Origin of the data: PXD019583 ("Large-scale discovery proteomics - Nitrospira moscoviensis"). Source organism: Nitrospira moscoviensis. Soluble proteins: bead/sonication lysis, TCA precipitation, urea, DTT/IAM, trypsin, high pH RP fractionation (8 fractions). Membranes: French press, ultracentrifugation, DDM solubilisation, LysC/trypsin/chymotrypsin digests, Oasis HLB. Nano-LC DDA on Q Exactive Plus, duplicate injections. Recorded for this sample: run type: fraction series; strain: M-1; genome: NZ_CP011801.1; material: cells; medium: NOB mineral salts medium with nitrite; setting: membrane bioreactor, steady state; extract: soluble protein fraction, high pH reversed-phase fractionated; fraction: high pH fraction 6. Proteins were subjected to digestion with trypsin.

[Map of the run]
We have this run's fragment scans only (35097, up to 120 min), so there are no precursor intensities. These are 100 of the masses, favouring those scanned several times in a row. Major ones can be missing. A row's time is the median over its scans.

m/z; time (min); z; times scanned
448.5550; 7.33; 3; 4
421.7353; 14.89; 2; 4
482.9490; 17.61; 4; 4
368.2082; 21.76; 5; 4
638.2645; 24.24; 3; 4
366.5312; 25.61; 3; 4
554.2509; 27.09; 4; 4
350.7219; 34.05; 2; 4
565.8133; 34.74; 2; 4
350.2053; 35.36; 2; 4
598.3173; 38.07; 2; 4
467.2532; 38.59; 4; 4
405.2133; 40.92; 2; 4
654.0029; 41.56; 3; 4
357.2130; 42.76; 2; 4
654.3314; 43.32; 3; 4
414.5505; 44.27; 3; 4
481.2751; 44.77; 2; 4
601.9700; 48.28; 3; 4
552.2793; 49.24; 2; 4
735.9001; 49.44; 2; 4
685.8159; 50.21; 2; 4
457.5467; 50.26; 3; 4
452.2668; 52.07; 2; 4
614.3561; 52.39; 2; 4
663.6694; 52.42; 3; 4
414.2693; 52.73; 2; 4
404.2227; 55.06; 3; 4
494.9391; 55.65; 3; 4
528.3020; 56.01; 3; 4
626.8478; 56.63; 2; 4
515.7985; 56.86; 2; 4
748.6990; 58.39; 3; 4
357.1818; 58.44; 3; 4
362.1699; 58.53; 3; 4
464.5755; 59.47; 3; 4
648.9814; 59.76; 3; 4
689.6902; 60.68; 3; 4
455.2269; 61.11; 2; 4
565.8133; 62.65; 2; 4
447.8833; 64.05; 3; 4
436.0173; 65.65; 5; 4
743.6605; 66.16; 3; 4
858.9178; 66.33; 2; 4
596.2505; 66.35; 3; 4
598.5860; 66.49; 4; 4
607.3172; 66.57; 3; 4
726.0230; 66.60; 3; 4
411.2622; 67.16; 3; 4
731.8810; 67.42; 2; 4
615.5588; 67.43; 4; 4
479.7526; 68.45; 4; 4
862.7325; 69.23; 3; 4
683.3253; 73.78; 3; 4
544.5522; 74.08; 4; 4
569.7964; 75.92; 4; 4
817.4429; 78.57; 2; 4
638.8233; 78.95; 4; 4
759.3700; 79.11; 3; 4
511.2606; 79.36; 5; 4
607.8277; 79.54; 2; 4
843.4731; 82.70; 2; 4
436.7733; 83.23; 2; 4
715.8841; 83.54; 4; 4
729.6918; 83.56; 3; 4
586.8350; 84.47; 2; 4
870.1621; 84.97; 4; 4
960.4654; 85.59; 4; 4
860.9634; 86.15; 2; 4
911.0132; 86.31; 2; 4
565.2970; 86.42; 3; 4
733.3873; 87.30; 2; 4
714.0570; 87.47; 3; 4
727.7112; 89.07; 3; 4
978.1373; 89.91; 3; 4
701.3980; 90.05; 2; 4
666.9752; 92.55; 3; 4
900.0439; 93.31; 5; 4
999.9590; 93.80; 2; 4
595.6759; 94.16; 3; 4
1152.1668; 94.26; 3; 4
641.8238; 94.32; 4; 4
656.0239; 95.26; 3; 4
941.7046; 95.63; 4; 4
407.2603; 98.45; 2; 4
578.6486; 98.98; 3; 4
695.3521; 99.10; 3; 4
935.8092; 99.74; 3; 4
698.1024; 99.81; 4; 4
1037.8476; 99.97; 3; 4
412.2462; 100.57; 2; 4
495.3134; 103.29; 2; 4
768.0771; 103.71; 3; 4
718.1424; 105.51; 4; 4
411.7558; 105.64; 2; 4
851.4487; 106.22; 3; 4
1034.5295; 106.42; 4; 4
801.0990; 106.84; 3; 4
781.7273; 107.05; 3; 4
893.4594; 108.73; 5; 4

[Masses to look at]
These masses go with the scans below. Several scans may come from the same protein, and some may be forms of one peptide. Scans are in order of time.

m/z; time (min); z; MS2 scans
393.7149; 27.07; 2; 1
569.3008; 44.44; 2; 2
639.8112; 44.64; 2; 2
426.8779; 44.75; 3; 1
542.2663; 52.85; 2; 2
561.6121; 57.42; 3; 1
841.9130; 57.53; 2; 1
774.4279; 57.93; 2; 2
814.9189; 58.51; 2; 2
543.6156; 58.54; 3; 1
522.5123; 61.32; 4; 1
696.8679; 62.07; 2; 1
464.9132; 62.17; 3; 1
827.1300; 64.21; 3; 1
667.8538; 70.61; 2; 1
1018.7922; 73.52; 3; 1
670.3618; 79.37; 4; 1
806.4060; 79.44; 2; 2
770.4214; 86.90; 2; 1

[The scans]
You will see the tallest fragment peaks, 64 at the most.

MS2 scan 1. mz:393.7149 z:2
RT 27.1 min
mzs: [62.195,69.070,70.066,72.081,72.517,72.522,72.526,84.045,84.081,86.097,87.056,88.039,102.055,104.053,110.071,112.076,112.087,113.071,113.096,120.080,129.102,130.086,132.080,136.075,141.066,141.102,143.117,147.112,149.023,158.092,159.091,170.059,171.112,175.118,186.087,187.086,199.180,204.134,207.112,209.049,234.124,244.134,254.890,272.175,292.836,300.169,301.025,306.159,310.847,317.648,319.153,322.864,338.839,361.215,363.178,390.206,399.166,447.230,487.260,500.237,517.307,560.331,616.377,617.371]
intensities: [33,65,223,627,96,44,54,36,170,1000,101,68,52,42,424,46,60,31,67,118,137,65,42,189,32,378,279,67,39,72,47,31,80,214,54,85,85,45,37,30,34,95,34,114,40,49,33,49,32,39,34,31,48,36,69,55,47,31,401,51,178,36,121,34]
Best hit: LWPSGAR 65%; or another sequence or form 35%
What each peak is: 86.10 is L/I immonium, 487.26 is y5, 70.07 is P immonium, 175.12 is y1, 272.18 is a2, 244.13 is y5++, 158.09 is y1-NH3, 112.09 is R-NH3 immonium, 390.21 is y4, 300.17 is b2, 159.09 is W immonium

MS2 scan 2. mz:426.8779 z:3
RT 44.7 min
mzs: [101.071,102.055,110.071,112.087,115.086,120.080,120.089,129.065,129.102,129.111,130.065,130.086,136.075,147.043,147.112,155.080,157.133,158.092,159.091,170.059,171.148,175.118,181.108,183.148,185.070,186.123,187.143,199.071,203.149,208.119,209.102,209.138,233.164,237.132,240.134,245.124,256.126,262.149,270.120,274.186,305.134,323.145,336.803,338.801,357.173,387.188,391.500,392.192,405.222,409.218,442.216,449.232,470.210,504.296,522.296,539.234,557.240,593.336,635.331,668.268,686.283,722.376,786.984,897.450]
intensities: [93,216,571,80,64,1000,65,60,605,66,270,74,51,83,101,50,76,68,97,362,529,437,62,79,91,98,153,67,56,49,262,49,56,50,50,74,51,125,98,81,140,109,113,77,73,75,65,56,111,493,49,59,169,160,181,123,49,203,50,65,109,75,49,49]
Best hit: HANFSEAIFSR 99%
What each peak is: 120.08 is F immonium, 110.07 is H immonium, 409.22 is y3, 175.12 is y1, 209.10 is b2, 102.06 is E immonium, 593.34 is y5, 522.30 is y4, 470.21 is b4, 504.30 is y4-H2O, 305.13 is b3-H2O, 262.15 is y2, 539.23 is b5-H2O, 323.15 is b3, 686.28 is b6, 270.12 is b5-H2O++, 112.09 is R-NH3 immonium, 722.38 is y6, 245.12 is y2-NH3, 158.09 is y1-NH3, 668.27 is b6-H2O, 181.11 is a2, 392.19 is y3-NH3, 442.22 is a4, 557.24 is b5

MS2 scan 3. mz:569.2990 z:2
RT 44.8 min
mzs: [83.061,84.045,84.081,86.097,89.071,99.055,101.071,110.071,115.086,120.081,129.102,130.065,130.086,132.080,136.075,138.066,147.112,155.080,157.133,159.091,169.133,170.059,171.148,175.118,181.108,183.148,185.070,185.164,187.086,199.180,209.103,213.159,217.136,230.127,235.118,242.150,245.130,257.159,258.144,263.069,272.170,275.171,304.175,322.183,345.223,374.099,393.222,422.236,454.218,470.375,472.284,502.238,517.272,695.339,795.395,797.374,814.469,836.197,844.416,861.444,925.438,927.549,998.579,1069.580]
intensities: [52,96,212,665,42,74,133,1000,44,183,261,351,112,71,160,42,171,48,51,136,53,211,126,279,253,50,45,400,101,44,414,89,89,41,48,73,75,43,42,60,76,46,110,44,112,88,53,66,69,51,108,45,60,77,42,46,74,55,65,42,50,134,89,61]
Best hit: VLQDM[+15.9949]LFQK 99%
What each peak is: 86.10 is L/I immonium, 185.16 is a2, 129.10 is y1-H2O, 84.08 is K-NH3 immonium, 120.08 is F immonium, 147.11 is y1, 101.07 is Q immonium, 130.09 is y1-NH3, 84.05 is Q-NH3 immonium, 213.16 is b2, 454.22 is y7-H2O++, 422.24 is y3, 925.44 is y7, 275.17 is y2, 797.37 is y6, 257.16 is y2-H2O, 861.44 is y7-CH4SO, 258.14 is y2-NH3
Likely co-fragmented peptide: HALALLGDAVR [z=2] - 175.12 is y1, 209.10 is b2, 322.18 is b3, 345.22 is y3, 393.22 is b4, 517.27 is y5, 814.47 is y8

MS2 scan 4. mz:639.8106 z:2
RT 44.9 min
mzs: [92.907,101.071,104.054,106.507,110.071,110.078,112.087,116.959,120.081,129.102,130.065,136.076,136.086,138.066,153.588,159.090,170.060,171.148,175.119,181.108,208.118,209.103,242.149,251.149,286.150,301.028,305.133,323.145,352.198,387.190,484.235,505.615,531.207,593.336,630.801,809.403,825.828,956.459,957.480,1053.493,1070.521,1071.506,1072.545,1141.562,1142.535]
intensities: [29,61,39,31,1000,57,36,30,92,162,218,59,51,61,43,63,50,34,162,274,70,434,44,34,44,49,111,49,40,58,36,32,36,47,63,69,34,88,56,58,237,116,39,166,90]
Same neutral mass as scan 2, in a different charge state and at about the same time. The peaks in common include scan 2's b2, b3, y1 and y5.
Best hit: HANFSEAIFSR 99%
What each peak is: 110.07 is H immonium, 209.10 is b2, 181.11 is a2, 1070.52 is y9, 1141.56 is y10, 175.12 is y1, 305.13 is b3-H2O, 120.08 is F immonium, 809.40 is y7, 630.80 is precursor-H2O++, 1053.49 is y9-NH3, 323.15 is b3, 593.34 is y5, 112.09 is R-NH3 immonium

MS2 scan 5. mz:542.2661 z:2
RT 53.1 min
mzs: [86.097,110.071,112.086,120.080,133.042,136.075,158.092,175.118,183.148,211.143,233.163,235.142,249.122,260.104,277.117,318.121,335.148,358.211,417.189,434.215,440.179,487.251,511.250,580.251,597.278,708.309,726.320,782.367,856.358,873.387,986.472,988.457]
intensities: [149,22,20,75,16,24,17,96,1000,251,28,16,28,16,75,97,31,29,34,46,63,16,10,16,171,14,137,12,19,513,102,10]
Best hit: PIFEYVC[+57.0215]R 99%
What each peak is: 183.15 is a2, 873.39 is y6, 211.14 is b2, 597.28 is y4, 86.10 is L/I immonium, 726.32 is y5, 986.47 is y7, 318.12 is y2-NH3, 175.12 is y1, 120.08 is F immonium, 277.12 is internal-FE, 440.18 is internal-FEY, 434.22 is y3, 417.19 is y3-NH3, 335.15 is y2, 358.21 is b3, 249.12 is internal-FE-CO, 136.08 is Y immonium, 112.09 is R-NH3 immonium, 856.36 is y6-NH3, 158.09 is y1-NH3, 487.25 is b4, 580.25 is y4-NH3, 133.04 is C(cam) immonium, 260.10 is internal-VC[+57.0215], 708.31 is y5-H2O

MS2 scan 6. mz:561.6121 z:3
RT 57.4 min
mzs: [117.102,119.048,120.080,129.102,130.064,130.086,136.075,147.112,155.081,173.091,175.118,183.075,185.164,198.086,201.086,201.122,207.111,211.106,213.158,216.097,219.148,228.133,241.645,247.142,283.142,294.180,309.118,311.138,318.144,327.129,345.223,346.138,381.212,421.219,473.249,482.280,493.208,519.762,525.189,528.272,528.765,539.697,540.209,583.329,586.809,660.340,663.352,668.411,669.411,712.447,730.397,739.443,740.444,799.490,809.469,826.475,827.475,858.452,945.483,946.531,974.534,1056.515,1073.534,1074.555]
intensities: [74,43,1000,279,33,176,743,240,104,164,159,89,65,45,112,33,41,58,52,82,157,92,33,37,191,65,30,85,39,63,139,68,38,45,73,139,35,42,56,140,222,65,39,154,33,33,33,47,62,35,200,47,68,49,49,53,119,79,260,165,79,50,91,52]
Best hit: EAYFVQSQFTHGLR 99%
What each peak is: 120.08 is F immonium, 136.08 is Y immonium, 945.48 is y8, 528.77 is y9-NH3++, 730.40 is y6, 283.14 is internal-YF-CO, 173.09 is a2, 175.12 is y1, 219.15 is internal-FV-CO, 583.33 is y5, 528.27 is y9-H2O++, 482.28 is y4, 345.22 is y3, 201.09 is b2, 228.13 is internal-VQ, 1073.53 is y9, 183.08 is b2-H2O, 311.14 is internal-YF, 216.10 is internal-QS, 858.45 is y7, 473.25 is y8++, 346.14 is b3-H2O, 1056.52 is y9-NH3, 198.09 is internal-QS-H2O, 421.22 is y7-NH3++, 247.14 is internal-FV, 493.21 is b4-H2O, 241.65 is y4++, 660.34 is y11++, 586.81 is y10++
Likely co-fragmented peptide: ALRDLVASFK [z=2] - 147.11 is y1, 294.18 is y2, 381.21 is y3, 668.41 is b6, 739.44 is b7, 826.48 is b8

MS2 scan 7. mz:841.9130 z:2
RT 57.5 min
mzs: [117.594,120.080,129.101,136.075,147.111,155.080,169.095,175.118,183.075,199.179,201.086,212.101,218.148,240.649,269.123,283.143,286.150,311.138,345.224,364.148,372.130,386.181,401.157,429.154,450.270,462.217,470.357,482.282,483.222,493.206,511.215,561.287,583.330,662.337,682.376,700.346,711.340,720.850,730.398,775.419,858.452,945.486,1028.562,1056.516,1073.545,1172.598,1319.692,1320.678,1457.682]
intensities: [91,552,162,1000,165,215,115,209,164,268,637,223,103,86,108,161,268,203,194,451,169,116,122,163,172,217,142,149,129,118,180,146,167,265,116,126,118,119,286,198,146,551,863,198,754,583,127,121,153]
Same neutral mass as scan 6, at another charge and at about the same time. The peaks in common include that scan's y1, y3, y4, y5, y6, y7, y8 and y9.
Best hit: EAYFVQSQFTHGLR 99%
What each peak is: 136.08 is Y immonium, 1073.55 is y9, 201.09 is b2, 1172.60 is y10, 120.08 is F immonium, 945.49 is y8, 364.15 is b3, 730.40 is y6, 175.12 is y1, 311.14 is internal-YF, 1056.52 is y9-NH3, 345.22 is y3, 511.22 is b4, 583.33 is y5, 183.08 is b2-H2O, 283.14 is internal-YF-CO, 482.28 is y4, 858.45 is y7, 483.22 is a4, 1319.69 is y11, 493.21 is b4-H2O, 386.18 is internal-FTH

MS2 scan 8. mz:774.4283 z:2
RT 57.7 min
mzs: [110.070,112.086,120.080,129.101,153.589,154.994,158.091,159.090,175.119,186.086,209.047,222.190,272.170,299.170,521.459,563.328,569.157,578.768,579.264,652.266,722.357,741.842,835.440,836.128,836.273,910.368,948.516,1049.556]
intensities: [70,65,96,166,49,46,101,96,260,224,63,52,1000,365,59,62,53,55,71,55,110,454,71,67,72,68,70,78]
Best hit: NAIVTTLLTPHDPR 99%
What each peak is: 272.17 is y2, 299.17 is b3, 175.12 is y1, 186.09 is b2, 722.36 is y6, 158.09 is a2, 1049.56 is y9, 835.44 is y7, 110.07 is H immonium, 948.52 is y8, 112.09 is R-NH3 immonium

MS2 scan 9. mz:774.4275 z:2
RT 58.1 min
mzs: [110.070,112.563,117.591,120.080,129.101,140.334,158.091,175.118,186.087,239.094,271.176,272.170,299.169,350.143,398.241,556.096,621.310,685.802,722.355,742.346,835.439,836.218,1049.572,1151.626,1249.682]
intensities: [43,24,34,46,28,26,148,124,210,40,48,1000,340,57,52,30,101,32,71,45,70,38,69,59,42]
Same precursor as scan 8 and at about the same time. The peaks in common include that scan's b2, b3, y1, y2, y6, y7 and y9.
Best hit: NAIVTTLLTPHDPR 99%
What each peak is: 272.17 is y2, 299.17 is b3, 186.09 is b2, 158.09 is a2, 175.12 is y1, 621.31 is y5, 722.36 is y6, 835.44 is y7, 1049.57 is y9, 350.14 is internal-PHD, 398.24 is b4, 271.18 is a3, 110.07 is H immonium, 1249.68 is y11

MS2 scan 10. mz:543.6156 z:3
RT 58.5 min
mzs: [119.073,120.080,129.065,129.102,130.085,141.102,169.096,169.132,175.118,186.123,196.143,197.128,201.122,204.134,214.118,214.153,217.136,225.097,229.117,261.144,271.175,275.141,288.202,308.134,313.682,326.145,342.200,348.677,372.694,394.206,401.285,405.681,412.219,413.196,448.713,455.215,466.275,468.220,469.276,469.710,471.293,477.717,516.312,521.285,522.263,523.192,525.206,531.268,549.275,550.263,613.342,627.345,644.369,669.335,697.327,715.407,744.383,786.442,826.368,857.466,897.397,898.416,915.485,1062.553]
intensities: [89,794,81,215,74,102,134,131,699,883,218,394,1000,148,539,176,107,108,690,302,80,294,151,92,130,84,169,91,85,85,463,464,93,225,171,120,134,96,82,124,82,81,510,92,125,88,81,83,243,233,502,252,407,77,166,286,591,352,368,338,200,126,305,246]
Best hit: QLTSHFEAAQDLLR 99%
What each peak is: 201.12 is internal-DL-CO, 120.08 is F immonium, 175.12 is y1, 229.12 is internal-DL, 516.31 is y4, 401.29 is y3, 644.37 is y5, 826.37 is b7-NH3, 786.44 is y7, 915.49 is y8, 275.14 is b5-H2O++, 715.41 is y6, 627.35 is y5-NH3, 1062.55 is y9, 549.28 is b5-H2O, 550.26 is b5-NH3, 214.15 is a2, 448.71 is b8-H2O++, 342.20 is internal-DLL, 697.33 is b6-NH3, 288.20 is y2, 313.68 is y5-H2O++, 225.10 is internal-SH, 412.22 is b4-H2O, 308.13 is internal-TSH-H2O, 348.68 is b6-H2O++, 326.15 is internal-TSH, 271.18 is y2-NH3

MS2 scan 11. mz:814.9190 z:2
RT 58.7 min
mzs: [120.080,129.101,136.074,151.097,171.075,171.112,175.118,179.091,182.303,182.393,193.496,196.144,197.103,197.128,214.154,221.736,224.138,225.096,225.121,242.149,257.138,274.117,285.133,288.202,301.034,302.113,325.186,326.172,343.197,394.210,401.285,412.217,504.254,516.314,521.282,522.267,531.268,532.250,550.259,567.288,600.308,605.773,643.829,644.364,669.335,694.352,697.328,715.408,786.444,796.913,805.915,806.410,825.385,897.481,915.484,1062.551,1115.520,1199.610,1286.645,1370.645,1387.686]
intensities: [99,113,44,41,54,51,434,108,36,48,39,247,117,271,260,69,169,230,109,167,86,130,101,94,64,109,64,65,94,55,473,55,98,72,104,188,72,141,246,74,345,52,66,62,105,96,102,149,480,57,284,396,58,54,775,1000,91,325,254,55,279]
Same neutral mass as scan 10, in a different charge state and at about the same time. Shared peaks include scan 10's y2, y3, y4, y5, y6, y7, y8 and y9.
Best hit: QLTSHFEAAQDLLR 99%
What each peak is: 1062.55 is y9, 915.48 is y8, 786.44 is y7, 401.29 is y3, 175.12 is y1, 806.41 is precursor-NH3++, 600.31 is y10++, 1199.61 is y10, 805.92 is precursor-H2O++, 1387.69 is y12, 214.15 is a2, 1286.65 is y11, 550.26 is b5-NH3, 225.10 is internal-SH, 224.14 is b2-H2O, 242.15 is b2, 715.41 is y6, 197.10 is internal-SH-CO, 225.12 is b2-NH3, 697.33 is b6-NH3, 285.13 is internal-HF, 120.08 is F immonium, 694.35 is y12++, 343.20 is b3, 288.20 is y2, 257.14 is internal-HF-CO, 567.29 is b5, 516.31 is y4, 643.83 is y11++, 326.17 is b3-NH3, 325.19 is b3-H2O, 644.36 is y5, 825.39 is b7-H2O, 412.22 is b4-H2O, 897.48 is y8-H2O, 605.77 is b11-H2O++

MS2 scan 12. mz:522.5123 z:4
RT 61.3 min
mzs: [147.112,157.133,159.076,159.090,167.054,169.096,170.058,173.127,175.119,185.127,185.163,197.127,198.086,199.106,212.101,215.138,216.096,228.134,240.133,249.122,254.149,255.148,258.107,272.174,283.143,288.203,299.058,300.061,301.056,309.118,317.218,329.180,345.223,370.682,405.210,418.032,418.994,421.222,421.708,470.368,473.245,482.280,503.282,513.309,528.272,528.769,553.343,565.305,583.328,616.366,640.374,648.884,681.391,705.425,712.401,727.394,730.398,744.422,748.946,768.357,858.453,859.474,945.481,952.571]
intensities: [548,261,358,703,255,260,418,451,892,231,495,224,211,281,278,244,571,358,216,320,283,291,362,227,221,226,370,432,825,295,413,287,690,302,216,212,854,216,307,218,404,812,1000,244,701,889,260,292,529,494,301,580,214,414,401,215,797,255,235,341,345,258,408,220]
Relative to scan 6, this peptide measures about 404.21 Da heavier. The peaks in common include scan 6's y1, y3, y4, y5, y6, y7, y8 and y8++.
Best hit: FEKEAYFVQSQFTHGLR 99%
What each peak is: 175.12 is y1, 528.77 is y9-NH3++, 482.28 is y4, 730.40 is y6, 528.27 is y9-H2O++, 345.22 is y3, 583.33 is y5, 945.48 is y8, 473.25 is y8++, 858.45 is y7, 768.36 is b6, 249.12 is a2, 329.18 is internal-KEA, 288.20 is y2, 405.21 is b3, 421.22 is y7-NH3++

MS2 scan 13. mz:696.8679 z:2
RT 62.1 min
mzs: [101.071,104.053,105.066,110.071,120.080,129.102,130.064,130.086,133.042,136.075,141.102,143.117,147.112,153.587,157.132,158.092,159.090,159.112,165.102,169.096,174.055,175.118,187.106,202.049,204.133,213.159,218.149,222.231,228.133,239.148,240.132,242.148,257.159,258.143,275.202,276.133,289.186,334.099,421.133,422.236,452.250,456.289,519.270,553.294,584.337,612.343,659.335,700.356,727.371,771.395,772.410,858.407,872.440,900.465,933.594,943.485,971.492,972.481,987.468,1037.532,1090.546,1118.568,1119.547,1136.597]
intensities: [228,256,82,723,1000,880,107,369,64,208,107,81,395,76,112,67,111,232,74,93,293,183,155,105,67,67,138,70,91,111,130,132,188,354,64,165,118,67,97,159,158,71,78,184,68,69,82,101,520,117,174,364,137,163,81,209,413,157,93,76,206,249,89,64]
Best hit: DRVLQDMLFQK 99%
What each peak is: 120.08 is F immonium, 129.10 is y1-H2O, 727.37 is b6, 971.49 is b8, 147.11 is y1, 130.09 is y1-NH3, 858.41 is b7, 258.14 is y2-NH3, 104.05 is M immonium, 1118.57 is b9, 101.07 is Q immonium, 257.16 is y2-H2O, 422.24 is y3, 612.34 is b5

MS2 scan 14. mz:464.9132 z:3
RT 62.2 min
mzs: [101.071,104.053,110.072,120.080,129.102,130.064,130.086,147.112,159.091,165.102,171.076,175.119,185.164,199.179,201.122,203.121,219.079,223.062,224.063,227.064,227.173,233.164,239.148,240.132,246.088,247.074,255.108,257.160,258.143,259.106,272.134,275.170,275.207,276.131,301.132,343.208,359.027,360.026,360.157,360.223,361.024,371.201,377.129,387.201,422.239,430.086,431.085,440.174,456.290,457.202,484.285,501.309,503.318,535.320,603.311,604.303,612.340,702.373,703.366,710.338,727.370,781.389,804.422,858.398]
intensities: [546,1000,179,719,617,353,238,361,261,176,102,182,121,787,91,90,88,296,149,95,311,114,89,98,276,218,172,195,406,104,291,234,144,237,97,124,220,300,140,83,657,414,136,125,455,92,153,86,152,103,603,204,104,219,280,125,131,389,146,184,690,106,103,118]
The same neutral mass as scan 13, at another charge and at about the same time. Recurring here: that scan's b5, b6, y1 and y3.
Best hit: DRVLQDMLFQK 99%
What each peak is: 104.05 is M immonium, 120.08 is F immonium, 727.37 is b6, 129.10 is y1-H2O, 484.29 is b4, 101.07 is Q immonium, 422.24 is y3, 371.20 is b3, 258.14 is y2-NH3, 147.11 is y1, 272.13 is b2, 130.09 is y1-NH3, 276.13 is internal-FQ, 275.17 is y2, 535.32 is y4, 247.07 is internal-DM, 257.16 is y2-H2O, 710.34 is b6-NH3, 255.11 is b2-NH3, 456.29 is a4, 360.16 is internal-DML, 612.34 is b5, 343.21 is a3, 781.39 is y6, 219.08 is internal-DM-CO

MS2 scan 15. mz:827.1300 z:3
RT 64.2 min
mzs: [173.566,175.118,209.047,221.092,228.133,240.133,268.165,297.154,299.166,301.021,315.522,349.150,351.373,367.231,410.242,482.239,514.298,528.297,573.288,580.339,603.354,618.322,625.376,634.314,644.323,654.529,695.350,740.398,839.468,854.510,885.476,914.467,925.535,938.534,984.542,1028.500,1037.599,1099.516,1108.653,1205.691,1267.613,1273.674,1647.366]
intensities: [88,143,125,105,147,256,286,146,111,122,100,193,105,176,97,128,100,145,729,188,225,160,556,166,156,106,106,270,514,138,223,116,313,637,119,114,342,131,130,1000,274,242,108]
Best hit: KTANVILGGAYGQPAVVVDTHVIR picked at isotope +1 90%
What each peak is: 1205.69 is y11, 938.53 is y8, 625.38 is y5, 839.47 is y7, 1037.60 is y9, 925.54 is b10, 268.17 is internal-PAV, 740.40 is y6, 1273.67 is b13, 603.35 is y11++, 349.15 is internal-YGQ, 367.23 is internal-PAVV, 228.13 is internal-LGG, 297.15 is internal-QPA, 175.12 is y1, 854.51 is b9, 1108.65 is y10, 221.09 is internal-YG, 514.30 is b5

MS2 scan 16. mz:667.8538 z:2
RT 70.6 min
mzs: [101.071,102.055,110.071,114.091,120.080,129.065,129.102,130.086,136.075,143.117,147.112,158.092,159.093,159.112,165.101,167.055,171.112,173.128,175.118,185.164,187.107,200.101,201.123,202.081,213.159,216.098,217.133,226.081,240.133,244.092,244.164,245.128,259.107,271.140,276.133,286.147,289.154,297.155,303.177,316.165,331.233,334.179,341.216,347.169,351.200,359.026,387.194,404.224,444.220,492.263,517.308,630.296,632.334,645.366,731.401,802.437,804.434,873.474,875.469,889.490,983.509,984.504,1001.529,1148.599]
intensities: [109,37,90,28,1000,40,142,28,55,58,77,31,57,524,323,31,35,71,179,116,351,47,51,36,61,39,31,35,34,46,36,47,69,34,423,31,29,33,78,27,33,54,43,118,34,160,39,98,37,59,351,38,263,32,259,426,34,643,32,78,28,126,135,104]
Best hit: SVFQAAVDLTGAR 99%
What each peak is: 120.08 is F immonium, 873.47 is y9, 159.11 is a2, 802.44 is y8, 276.13 is internal-FQ, 187.11 is b2, 517.31 is y5, 632.33 is y6, 731.40 is y7, 175.12 is y1, 1001.53 is y10, 984.50 is y10-NH3, 347.17 is internal-FQA, 101.07 is Q immonium, 1148.60 is y11, 404.22 is y4, 303.18 is y3, 492.26 is y10-H2O++, 143.12 is internal-AV-CO, 334.18 is b3, 200.10 is internal-QA, 129.07 is internal-GA, 387.19 is y4-NH3, 444.22 is b4-H2O, 171.11 is internal-AV, 271.14 is internal-QAA, 158.09 is y1-NH3, 286.15 is y3-NH3, 316.17 is b3-H2O

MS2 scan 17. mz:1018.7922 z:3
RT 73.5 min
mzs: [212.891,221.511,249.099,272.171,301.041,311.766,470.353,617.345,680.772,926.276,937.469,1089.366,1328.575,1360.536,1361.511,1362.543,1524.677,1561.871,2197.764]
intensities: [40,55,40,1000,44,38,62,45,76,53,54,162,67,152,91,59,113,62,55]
Best hit: LDKQFSAFGVGATGGWAPSGGGPC[+57.0215]GSC[+57.0215]GDPR picked at isotope +1 60%; or another sequence or form 40%
What each peak is: 272.17 is y2, 1360.54 is y14, 680.77 is y14++, 937.47 is b8

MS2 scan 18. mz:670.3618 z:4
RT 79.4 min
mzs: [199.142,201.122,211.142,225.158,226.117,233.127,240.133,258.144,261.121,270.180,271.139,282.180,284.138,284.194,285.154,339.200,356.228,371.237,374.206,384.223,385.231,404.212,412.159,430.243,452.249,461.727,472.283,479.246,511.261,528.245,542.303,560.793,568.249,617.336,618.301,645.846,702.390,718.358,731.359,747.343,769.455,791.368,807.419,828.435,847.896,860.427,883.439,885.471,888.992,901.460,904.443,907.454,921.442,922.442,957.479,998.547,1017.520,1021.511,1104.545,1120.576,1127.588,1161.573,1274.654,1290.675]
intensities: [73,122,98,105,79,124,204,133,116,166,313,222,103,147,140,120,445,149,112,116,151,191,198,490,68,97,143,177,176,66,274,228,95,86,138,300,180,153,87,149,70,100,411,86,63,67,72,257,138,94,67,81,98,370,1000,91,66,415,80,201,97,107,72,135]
Best hit: AVSLTGDKEPYLLGLVVDHQGNPVR picked at isotope +1 99%
What each peak is: 1021.51 is y9, 807.42 is y7, 922.44 is y8, 645.85 is y12++, 542.30 is y5, 560.79 is y10++, 240.13 is b3-H2O, 1120.58 is y10, 404.21 is y7++, 702.39 is y13++, 511.26 is y9++, 270.18 is internal-GLV, 371.24 is y3, 284.19 is internal-LLG, 888.99 is y16++, 1290.68 is y12, 258.14 is b3, 233.13 is internal-PY-CO, 201.12 is internal-SL, 261.12 is internal-PY, 374.21 is internal-PYL, 1161.57 is b11, 461.73 is y8++, 901.46 is b9, 617.34 is y11++, 199.14 is internal-VV, 883.44 is b9-H2O, 1274.65 is b12, 904.44 is y8-H2O

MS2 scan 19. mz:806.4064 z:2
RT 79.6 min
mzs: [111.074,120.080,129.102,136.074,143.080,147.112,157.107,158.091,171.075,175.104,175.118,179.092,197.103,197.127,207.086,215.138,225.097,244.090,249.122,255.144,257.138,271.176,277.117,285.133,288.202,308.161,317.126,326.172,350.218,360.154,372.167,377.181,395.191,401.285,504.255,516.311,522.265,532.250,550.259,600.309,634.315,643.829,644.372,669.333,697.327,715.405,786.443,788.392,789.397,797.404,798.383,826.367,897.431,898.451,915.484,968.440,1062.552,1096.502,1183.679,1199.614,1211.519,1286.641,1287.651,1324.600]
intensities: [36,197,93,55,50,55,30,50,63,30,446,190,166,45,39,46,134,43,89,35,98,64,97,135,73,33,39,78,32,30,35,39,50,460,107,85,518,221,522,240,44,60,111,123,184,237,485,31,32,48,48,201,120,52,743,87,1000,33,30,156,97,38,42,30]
Compared with scan 11, this peptide measures about 17.03 Da lighter. The peaks in common include that scan's y6, y7, y8, y9, y10, y10++, y11 and y11++. Moved by the same mass: scan 11's b3 to 326.17, b5 to 550.26.
Best hit: [-17.0265]-QLTSHFEAAQDLLR 99%
What each peak is: 1062.55 is y9, 915.48 is y8, 550.26 is b5, 522.27 is a5, 786.44 is y7, 401.29 is y3, 175.12 is y1, 600.31 is y10++, 715.41 is y6, 532.25 is b5-H2O, 826.37 is b7, 120.08 is F immonium, 697.33 is b6, 197.10 is internal-SH-CO, 1199.61 is y10, 285.13 is internal-HF, 225.10 is internal-SH, 669.33 is a6, 644.37 is y5, 257.14 is internal-HF-CO, 1211.52 is b11, 277.12 is internal-FE, 249.12 is internal-FE-CO, 968.44 is b9, 516.31 is y4, 326.17 is b3, 288.20 is y2, 271.18 is y2-NH3, 643.83 is y11++, 898.45 is y8-NH3, 395.19 is b4-H2O, 158.09 is y1-NH3, 143.08 is internal-AA, 797.40 is precursor-H2O++, 215.14 is internal-LT, 197.13 is a2, 244.09 is internal-QD, 1287.65 is y11 isotope, 207.09 is internal-SH-H2O, 1286.64 is y11, 372.17 is internal-SHF, 1096.50 is b10, 308.16 is b3-H2O, 157.11 is y1-H2O, 1324.60 is b12

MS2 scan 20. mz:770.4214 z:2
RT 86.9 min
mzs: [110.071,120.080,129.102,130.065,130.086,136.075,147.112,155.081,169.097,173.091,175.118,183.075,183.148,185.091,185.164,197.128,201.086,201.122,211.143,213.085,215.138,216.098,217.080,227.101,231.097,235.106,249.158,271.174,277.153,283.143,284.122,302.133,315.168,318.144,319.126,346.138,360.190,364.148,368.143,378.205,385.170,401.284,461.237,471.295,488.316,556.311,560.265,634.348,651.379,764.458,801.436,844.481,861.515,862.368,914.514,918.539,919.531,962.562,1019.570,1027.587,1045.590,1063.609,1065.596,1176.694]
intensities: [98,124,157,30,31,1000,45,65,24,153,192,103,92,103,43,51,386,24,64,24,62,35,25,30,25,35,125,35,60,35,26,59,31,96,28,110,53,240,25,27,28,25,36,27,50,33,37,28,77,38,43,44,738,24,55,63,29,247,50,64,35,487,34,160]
Best hit: EAYLTTPIYSLIR 99%
What each peak is: 136.08 is Y immonium, 861.52 is y7, 1063.61 is y9, 201.09 is b2, 962.56 is y8, 364.15 is b3, 175.12 is y1, 1176.69 is y10, 173.09 is a2, 249.16 is internal-YL-CO, 346.14 is b3-H2O, 183.08 is b2-H2O, 183.15 is internal-PI-CO, 651.38 is y5, 211.14 is internal-PI, 215.14 is internal-LT, 277.15 is internal-YL, 197.13 is internal-LT-H2O, 488.32 is y4, 844.48 is y7-NH3, 764.46 is y6, 560.27 is b5-H2O, 461.24 is internal-PIYS, 235.11 is internal-AY, 1045.59 is y9-H2O, 271.17 is y2-NH3, 634.35 is y5-NH3, 401.28 is y3, 201.12 is internal-SL

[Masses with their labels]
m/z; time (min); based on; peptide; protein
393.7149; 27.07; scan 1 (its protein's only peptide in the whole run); LWPSGAR (uncertain); DUF420 domain-containing protein (A0A0K2GGG1), if the peptide is right (rests on one peptide)
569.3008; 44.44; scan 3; VLQDM[+15.9949]LFQK; Putative Peptidyl-prolyl cis-trans isomerase D (A0A0K2G8J9)
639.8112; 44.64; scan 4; HANFSEAIFSR; Pentapeptide repeat-containing protein (A0A0K2G9W8)
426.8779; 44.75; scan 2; HANFSEAIFSR; Pentapeptide repeat-containing protein (A0A0K2G9W8)
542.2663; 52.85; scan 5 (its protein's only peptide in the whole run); PIFEYVC[+57.0215]R; Putative regulatory protein FmdB zinc ribbon domain-containing protein (A0A0K2GD51) (rests on one peptide)
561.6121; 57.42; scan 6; EAYFVQSQFTHGLR; Pentapeptide repeat-containing protein (A0A0K2G9W8)
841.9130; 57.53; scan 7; EAYFVQSQFTHGLR; Pentapeptide repeat-containing protein (A0A0K2G9W8)
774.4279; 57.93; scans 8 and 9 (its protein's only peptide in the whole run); NAIVTTLLTPHDPR; mltC (rests on one peptide)
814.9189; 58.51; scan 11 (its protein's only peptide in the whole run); QLTSHFEAAQDLLR; DUF5667 domain-containing protein (A0A0K2G948) (rests on one peptide)
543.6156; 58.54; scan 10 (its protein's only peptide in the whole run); QLTSHFEAAQDLLR; DUF5667 domain-containing protein (A0A0K2G948) (rests on one peptide)
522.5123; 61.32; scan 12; FEKEAYFVQSQFTHGLR; Pentapeptide repeat-containing protein (A0A0K2G9W8)
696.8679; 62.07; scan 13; DRVLQDMLFQK; Putative Peptidyl-prolyl cis-trans isomerase D (A0A0K2G8J9)
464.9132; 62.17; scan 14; DRVLQDMLFQK; Putative Peptidyl-prolyl cis-trans isomerase D (A0A0K2G8J9)
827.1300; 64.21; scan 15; KTANVILGGAYGQPAVVVDTHVIR picked at isotope +1; nth
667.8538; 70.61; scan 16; SVFQAAVDLTGAR; Pentapeptide repeat-containing protein (A0A0K2G9W8)
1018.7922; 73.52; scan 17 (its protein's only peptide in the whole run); LDKQFSAFGVGATGGWAPSGGGPC[+57.0215]GSC[+57.0215]GDPR picked at isotope +1 (uncertain); Putative regulatory protein FmdB zinc ribbon domain-containing protein (A0A0K2GD51), if the peptide is right (rests on one peptide)
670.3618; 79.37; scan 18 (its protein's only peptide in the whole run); AVSLTGDKEPYLLGLVVDHQGNPVR picked at isotope +1; mltC (rests on one peptide)
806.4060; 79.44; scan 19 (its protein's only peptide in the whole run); [-17.0265]-QLTSHFEAAQDLLR; DUF5667 domain-containing protein (A0A0K2G948) (rests on one peptide)
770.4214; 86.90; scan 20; EAYLTTPIYSLIR; Uncharacterized protein (A0A0K2GJT0)

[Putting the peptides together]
- Scans 2, 4, 6, 7, 12 and 16: 4 peptides of Pentapeptide repeat-containing protein (NITMOv2_1338, A0A0K2G9W8). These scans cover residues 165-194 and 258-268 of its 359 residues.
- Scans 3, 13 and 14: 2 peptides of Putative Peptidyl-prolyl cis-trans isomerase D (NITMOv2_0866, A0A0K2G8J9). These scans cover residues 197-207 of its 232 residues.
- Scans 8, 9 and 18: 2 peptides of Membrane-bound lytic murein transglycosylase C (mltC, A0A0K2GB66). These scans cover residues 141-154 and 163-187 of its 410 residues.